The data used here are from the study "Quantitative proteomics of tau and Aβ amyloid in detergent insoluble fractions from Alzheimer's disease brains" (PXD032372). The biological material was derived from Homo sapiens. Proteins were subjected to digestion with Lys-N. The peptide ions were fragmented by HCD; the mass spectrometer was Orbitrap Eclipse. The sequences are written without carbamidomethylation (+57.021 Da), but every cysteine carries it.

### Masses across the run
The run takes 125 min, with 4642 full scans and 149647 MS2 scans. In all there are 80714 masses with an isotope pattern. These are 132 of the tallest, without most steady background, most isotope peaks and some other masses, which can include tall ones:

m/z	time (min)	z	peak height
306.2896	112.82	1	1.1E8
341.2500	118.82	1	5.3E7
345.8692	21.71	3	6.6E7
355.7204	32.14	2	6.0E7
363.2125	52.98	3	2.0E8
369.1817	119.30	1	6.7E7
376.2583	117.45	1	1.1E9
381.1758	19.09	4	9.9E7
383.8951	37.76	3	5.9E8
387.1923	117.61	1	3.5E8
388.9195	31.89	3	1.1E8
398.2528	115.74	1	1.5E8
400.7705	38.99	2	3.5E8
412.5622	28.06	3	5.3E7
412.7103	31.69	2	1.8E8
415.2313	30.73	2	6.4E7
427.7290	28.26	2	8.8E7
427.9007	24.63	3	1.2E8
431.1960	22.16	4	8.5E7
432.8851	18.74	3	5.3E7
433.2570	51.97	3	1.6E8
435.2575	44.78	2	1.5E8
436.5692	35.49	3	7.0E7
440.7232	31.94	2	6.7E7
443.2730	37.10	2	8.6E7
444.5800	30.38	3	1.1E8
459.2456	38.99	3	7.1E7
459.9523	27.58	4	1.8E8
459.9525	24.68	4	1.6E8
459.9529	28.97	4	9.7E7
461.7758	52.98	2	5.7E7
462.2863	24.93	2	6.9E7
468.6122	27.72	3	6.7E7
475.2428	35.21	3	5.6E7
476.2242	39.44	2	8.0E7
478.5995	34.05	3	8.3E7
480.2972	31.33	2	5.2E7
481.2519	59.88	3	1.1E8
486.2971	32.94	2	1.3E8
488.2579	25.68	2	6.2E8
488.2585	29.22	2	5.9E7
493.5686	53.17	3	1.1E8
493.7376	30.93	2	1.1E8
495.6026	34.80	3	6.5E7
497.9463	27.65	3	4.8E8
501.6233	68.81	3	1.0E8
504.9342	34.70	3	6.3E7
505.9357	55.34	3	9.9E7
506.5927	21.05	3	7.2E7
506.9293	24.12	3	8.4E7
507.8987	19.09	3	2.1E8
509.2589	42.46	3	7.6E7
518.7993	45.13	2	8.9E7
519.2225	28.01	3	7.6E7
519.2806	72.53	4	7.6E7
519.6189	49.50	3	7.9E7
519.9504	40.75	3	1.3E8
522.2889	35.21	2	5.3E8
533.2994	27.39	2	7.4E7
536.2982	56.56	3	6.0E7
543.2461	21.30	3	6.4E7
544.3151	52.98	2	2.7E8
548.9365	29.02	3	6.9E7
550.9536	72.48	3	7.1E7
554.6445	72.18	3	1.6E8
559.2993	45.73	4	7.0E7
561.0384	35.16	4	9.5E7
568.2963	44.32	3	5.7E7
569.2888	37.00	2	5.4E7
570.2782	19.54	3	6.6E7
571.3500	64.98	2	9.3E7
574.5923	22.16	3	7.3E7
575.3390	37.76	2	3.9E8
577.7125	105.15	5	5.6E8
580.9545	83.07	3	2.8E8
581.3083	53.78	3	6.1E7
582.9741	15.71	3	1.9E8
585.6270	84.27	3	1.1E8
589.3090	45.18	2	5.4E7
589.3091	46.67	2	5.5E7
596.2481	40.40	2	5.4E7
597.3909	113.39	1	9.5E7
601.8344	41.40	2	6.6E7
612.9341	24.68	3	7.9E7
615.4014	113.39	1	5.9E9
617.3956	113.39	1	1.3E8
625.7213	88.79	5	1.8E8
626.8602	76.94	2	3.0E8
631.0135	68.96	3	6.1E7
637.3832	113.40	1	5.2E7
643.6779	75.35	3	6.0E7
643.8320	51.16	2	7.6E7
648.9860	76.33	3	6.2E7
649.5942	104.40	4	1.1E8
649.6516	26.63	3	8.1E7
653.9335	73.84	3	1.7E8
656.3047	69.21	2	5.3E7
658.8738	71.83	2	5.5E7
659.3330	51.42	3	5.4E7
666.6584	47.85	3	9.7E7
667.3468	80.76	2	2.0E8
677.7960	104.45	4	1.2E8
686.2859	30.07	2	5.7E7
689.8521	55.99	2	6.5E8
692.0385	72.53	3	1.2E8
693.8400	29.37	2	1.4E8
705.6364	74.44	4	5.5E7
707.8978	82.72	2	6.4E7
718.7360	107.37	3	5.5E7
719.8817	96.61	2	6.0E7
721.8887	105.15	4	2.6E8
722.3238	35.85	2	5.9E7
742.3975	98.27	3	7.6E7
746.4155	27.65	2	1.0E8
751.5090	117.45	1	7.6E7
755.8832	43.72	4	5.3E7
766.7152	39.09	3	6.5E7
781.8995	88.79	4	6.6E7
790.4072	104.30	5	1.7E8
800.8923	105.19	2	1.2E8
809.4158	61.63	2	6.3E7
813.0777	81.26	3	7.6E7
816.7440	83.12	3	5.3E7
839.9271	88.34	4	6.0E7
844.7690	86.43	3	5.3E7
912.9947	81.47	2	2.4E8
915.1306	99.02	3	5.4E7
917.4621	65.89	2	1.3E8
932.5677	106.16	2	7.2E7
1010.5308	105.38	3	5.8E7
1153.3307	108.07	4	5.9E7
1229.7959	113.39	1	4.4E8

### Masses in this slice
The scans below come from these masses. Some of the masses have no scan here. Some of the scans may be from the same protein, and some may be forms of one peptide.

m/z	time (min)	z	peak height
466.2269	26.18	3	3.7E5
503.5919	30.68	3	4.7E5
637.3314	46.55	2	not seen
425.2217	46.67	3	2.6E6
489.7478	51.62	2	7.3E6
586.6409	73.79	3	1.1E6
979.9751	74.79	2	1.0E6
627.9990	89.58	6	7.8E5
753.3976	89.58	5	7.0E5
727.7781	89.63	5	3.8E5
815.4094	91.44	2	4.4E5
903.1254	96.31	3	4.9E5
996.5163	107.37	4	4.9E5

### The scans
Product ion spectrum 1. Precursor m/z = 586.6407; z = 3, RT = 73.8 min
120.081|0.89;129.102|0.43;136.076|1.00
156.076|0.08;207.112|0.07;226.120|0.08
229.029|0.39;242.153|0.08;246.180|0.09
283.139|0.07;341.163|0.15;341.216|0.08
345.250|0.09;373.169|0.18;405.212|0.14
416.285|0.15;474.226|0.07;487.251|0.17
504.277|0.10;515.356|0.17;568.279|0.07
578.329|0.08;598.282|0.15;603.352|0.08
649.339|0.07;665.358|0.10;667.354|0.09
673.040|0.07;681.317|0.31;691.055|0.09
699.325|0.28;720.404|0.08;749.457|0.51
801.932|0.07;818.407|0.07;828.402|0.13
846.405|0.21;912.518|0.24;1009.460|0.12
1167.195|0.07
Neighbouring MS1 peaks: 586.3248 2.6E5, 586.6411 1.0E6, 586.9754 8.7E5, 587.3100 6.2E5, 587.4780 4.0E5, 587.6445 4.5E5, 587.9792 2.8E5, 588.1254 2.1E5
Matched peaks: Y immonium 136.076, F immonium 120.081, y7 749.457, y1-H2O 129.102, b6-H2O 681.317, b6 699.325, y8 912.518, b7 846.405, b3 373.169, y5 515.356, b6-H2O 2+ 341.163, y4 416.285, b5 598.282, int YAVA 405.212, b7-H2O 828.402, b8 1009.460, y2 246.180, y3 345.250, int AVAV 341.216, int PQ 226.120, a7 818.407
Peptide call: KEDPQTFYYAVAVVK
Est. probability: 99%
Protein: Serotransferrin (TF, P02787)

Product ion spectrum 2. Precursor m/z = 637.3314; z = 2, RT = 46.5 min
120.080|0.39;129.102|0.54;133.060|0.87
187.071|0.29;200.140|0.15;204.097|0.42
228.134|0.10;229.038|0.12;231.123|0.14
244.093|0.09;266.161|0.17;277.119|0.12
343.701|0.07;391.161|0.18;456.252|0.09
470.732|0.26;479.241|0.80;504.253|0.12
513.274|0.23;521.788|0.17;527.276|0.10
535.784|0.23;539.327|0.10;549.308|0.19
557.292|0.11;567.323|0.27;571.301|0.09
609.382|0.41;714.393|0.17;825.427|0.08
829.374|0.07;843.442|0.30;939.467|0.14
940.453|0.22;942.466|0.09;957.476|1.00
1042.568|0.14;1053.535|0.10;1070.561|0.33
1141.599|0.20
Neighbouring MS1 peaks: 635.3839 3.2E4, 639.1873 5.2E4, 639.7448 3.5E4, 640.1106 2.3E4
Matched peaks: b8 957.476, y1 133.060, b8 2+ 479.241, y2 204.097, F immonium 120.080, b9 1070.561, b7 843.442, y2-NH3 187.071, b5 567.323, b8-NH3 2+ 470.732, b9 2+ 535.784, b8-NH3 940.453, b10 1141.599, b5-H2O 549.308, int FEN 391.161, b2 266.161, b6 714.393, int NL-CO 200.140, b8-H2O 939.467, a9 1042.568, int FE 277.119, int NL 228.134, b9-NH3 1053.535, a5 539.327, b9-NH3 2+ 527.276, int EN 244.093, b10 2+ 571.301, b7-H2O 825.427
Peptide call: KHSTIFENLAN
Est. probability: 99%
Protein: Serotransferrin (TF, P02787)

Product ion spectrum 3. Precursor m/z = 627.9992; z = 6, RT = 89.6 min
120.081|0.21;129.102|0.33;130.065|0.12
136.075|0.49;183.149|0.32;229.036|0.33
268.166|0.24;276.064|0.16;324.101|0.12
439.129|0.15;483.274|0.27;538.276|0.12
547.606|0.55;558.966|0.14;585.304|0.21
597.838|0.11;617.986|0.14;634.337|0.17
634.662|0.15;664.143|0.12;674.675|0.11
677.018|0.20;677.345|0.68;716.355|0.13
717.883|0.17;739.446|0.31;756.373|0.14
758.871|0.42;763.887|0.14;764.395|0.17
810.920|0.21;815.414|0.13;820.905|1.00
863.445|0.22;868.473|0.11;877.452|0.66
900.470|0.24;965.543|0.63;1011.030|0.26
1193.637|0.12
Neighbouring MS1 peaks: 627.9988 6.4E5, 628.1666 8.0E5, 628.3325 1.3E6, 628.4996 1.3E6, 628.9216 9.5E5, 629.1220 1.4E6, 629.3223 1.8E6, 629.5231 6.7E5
Matched peaks: b15 2+ 820.905, y11 2+ 677.345, b16 2+ 877.452, y8 965.543, b15 3+ 547.606, Y immonium 136.075, y12 2+ 758.871, b2 2+ 129.102, y6 739.446, y8 2+ 483.274, b19 2+ 1011.030, y15 2+ 900.470, int PIG 268.166, y14-NH3 2+ 863.445, b16 3+ 585.304, b14 2+ isotope 764.395, int CD 276.064, int YCD 439.129, b14 2+ 763.887, y13 2+ 815.414, y10 1193.637, int YC 324.101
Peptide call: KKSCHTGLGRSAGWNIPIGLLYCDLPEPRKPLE
Est. probability: 90%
Protein: Serotransferrin (TF, P02787)

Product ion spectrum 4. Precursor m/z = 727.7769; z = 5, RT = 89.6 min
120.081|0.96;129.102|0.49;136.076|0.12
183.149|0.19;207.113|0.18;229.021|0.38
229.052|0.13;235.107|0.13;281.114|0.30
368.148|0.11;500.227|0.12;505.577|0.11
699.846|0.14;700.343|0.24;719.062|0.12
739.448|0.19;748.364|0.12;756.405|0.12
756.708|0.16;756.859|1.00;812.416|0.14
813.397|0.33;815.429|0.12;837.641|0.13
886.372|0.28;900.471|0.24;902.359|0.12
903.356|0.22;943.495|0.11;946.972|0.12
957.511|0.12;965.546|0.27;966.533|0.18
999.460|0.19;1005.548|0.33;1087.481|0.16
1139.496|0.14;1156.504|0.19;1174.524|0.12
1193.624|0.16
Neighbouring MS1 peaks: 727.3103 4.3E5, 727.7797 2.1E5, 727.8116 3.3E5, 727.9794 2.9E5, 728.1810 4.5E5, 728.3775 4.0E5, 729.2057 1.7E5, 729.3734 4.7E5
Against scan 3, this peptide measures about 128.10 Da lighter. Recurring here: that scan's y6, y8, y13 2+ and y15 2+. Shifted by that mass, divided by the ion's charge: scan 3's b14 2+ to 699.846 (b13 2+ here), b15 2+ to 756.859 (b14 2+ here), b16 2+ to 813.397 (b15 2+ here), b19 2+ to 946.972 (b18 2+ here).
Matched peaks: b14 2+ 756.859, b15 2+ 813.397, y17 2+ 1005.548, y8 965.546, y15 2+ 900.471, y6 739.448, b13 2+ 699.846, Y immonium 136.076, b18 2+ 946.972, y13 2+ 815.429
Peptide call: KSCHTGLGRSAGWNIPIGLLYCDLPEPRKPLE
Est. probability: 90%
Protein: Serotransferrin (TF, P02787)

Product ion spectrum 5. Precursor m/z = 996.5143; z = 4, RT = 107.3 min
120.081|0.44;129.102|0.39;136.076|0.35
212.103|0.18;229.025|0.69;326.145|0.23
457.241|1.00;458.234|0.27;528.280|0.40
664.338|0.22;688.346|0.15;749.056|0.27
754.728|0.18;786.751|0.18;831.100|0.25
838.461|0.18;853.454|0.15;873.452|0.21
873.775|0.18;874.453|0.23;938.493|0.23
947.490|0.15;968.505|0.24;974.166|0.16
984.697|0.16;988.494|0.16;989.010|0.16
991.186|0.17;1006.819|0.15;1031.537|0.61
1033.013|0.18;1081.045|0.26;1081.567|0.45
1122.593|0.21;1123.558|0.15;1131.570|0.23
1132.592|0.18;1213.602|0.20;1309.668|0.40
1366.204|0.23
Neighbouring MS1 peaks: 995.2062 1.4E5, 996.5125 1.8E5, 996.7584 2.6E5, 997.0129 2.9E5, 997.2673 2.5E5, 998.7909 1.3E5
Matched peaks: y4 457.241, b19 2+ 1031.537, y5 528.280, b25 2+ 1309.668, b2 2+ 129.102, Y immonium 136.076, b20 2+ 1081.045, b17 2+ 938.493, b21 2+ 1131.570, int PNN 326.145, b26 2+ 1366.204, b18 3+ 664.338, b25 3+ 873.452, b21-H2O 2+ 1122.593, b21 3+ 754.728, int PN 212.103, b15 2+ 838.461
Peptide call: KKASYLDCIRAIAANEADAVTLDAGLVYDAYLAPNNL
Est. probability: 90%
Protein: Serotransferrin (TF, P02787)

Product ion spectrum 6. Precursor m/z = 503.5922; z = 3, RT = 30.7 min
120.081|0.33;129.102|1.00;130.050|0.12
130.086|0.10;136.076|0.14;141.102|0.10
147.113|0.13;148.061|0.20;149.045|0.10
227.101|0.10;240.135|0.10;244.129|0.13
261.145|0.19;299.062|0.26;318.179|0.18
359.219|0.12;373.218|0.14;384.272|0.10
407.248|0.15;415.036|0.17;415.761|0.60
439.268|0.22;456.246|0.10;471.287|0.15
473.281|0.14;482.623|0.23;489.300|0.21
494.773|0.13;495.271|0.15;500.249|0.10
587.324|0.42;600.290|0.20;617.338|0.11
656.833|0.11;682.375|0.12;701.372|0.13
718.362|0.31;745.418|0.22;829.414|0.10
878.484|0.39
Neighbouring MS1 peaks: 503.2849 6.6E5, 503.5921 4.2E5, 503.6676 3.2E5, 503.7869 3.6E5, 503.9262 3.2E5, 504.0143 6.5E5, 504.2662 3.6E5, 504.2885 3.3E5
Matched peaks: b2 2+ 129.102, y5 587.324, F immonium 120.081, y6 718.362, y4 473.281, y7-NH3 829.414
Peptide call: KKDSGFQMNQLRG
Est. probability: 90%
Protein: Serotransferrin (TF, P02787)

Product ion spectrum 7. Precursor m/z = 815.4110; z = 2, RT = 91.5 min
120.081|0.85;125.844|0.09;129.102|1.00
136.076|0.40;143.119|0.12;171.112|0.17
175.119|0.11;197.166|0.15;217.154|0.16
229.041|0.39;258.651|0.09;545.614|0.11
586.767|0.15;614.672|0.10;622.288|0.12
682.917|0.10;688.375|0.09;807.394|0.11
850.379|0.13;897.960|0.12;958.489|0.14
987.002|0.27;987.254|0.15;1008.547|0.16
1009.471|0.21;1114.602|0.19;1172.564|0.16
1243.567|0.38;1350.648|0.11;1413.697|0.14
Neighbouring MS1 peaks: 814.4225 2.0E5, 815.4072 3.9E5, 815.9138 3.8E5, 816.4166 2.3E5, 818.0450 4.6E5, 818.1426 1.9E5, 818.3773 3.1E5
Matched peaks: F immonium 120.081, Y immonium 136.076, b10 1243.567, b8 1009.471, y2 217.154, b9 2+ 586.767, b10 2+ 622.288
Peptide call: KEDPQTFYYAVAVV
Est. probability: 90%
Protein: Serotransferrin (TF, P02787)

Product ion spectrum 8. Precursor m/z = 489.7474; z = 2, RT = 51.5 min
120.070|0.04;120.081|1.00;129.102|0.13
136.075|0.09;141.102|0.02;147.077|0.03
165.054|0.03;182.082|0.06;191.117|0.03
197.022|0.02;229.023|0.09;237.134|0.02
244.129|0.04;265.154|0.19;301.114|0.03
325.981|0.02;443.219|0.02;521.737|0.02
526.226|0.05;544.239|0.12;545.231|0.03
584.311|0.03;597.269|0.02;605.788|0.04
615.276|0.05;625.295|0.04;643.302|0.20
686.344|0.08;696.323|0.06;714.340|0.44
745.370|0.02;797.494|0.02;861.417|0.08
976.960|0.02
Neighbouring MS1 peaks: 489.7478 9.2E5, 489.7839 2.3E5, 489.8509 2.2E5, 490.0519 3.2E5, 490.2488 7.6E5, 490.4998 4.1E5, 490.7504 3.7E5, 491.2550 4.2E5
Matched peaks: F immonium 120.081, b8 714.340, b7 643.302, y2 265.154, b6 544.239, a8 686.344, b9 861.417, b8-H2O 696.323, b6-H2O 526.226, b7-H2O 625.295, b2 244.129, int DGAG 301.114
Peptide call: KDGAGDVAFV
Est. probability: 99%
Protein: Serotransferrin (TF, P02787)

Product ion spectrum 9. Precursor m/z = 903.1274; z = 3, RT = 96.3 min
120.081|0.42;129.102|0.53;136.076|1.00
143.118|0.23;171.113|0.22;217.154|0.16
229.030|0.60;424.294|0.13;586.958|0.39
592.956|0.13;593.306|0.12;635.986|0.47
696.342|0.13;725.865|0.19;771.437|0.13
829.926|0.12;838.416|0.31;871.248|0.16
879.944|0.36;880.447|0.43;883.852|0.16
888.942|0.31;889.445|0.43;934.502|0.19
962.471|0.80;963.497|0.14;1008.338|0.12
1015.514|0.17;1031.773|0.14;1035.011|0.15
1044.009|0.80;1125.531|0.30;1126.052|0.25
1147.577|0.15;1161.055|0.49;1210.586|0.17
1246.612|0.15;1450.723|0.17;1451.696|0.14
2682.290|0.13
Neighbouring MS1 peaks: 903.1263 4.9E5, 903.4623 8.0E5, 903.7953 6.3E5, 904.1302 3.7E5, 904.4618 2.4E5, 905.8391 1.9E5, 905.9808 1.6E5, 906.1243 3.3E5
Compared with scan 7, the neutral mass is about 1077.55 Da heavier. The peaks in common include that scan's y2. Moved by the same mass, divided by the ion's charge: scan 7's b9 2+ to 1125.531 (b19 2+ here), b10 2+ to 1161.055 (b20 2+ here).
Matched peaks: Y immonium 136.076, b17 2+ 962.471, b18 2+ 1044.009, b20 2+ 1161.055, b16-H2O 2+ isotope 880.447, b16 2+ isotope 889.445, F immonium 120.081, b16-H2O 2+ 879.944, b16 2+ 888.942, b15 2+ 838.416, b19 2+ 1125.531, int VA-CO 143.118, int VA 171.113, b13 2+ 725.865, b8 934.502, b13 1450.723, b21 2+ 1210.586, y2 217.154, b18-H2O 2+ 1035.011, b4 424.294, b7 771.437
Peptide call: KPVVAEFYGSKEDPQTFYYAVAVV
Est. probability: 99%
Protein: Serotransferrin (TF, P02787)

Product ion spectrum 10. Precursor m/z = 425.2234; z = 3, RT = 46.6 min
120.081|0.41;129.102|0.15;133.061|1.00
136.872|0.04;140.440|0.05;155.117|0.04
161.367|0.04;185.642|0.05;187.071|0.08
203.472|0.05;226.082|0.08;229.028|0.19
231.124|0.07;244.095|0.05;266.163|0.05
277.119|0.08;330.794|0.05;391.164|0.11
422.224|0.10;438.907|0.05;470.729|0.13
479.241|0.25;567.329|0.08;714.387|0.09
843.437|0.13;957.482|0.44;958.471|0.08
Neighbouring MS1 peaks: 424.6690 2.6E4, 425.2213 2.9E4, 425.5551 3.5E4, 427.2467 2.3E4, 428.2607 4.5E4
Same neutral mass as scan 2, in a different charge state and at about the same time. Shared peaks include that scan's b2, b5, b6, b7, b8, b8 2+ and y1.
Matched peaks: y1 133.061, b8 957.482, F immonium 120.081, b8 2+ 479.241, b7 843.437, b8-NH3 2+ 470.729, int FEN 391.164, b7 2+ 422.224, b6 714.387, b5 567.329, y2-NH3 187.071, int EN-H2O 226.082, int FE 277.119, b2 266.163, int EN 244.095
Peptide call: KHSTIFENLAN
Est. probability: 99%
Protein: Serotransferrin (TF, P02787)

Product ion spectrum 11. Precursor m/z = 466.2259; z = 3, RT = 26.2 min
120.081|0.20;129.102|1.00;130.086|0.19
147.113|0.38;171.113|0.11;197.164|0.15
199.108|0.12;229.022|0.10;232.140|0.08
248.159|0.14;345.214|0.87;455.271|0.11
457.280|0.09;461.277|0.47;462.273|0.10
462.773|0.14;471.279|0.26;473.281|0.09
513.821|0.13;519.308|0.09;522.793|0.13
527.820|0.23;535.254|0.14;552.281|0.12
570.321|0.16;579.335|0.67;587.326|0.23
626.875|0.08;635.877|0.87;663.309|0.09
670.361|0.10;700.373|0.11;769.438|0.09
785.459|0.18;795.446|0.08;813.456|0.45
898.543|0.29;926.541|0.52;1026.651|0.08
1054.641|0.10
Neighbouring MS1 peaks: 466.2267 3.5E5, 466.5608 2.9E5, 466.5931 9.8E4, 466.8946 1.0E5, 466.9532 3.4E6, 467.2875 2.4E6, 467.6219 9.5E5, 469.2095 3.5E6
Matched peaks: y5 587.326, F immonium 120.081, b5 535.254, y4-H2O 455.271, y6-CH4SO 670.361, b6 663.309, y4 473.281, y2 232.140
Peptide call: KDSGFQM[Oxidation]NQLRG
Est. probability: 90%
Protein: Serotransferrin (TF, P02787)

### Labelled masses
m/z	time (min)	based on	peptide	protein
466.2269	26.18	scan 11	KDSGFQM[Oxidation]NQLRG	TF
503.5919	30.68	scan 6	KKDSGFQMNQLRG	TF
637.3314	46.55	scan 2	KHSTIFENLAN	TF
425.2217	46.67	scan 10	KHSTIFENLAN	TF
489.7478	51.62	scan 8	KDGAGDVAFV	TF
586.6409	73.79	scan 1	KEDPQTFYYAVAVVK	TF
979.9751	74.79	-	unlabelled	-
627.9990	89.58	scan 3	KKSCHTGLGRSAGWNIPIGLLYCDLPEPRKPLE	TF
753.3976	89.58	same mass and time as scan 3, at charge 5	KKSCHTGLGRSAGWNIPIGLLYCDLPEPRKPLE	TF
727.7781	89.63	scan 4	KSCHTGLGRSAGWNIPIGLLYCDLPEPRKPLE	TF
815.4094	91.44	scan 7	KEDPQTFYYAVAVV	TF
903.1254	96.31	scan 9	KPVVAEFYGSKEDPQTFYYAVAVV	TF
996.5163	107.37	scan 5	KKASYLDCIRAIAANEADAVTLDAGLVYDAYLAPNNL	TF

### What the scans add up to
- Scans 1, 2, 3, 4, 5, 6, 7, 8, 9, 10 and 11: 10 peptides of Serotransferrin (TF, P02787). These scans cover residues 60-166 and 215-235 of its 698 residues.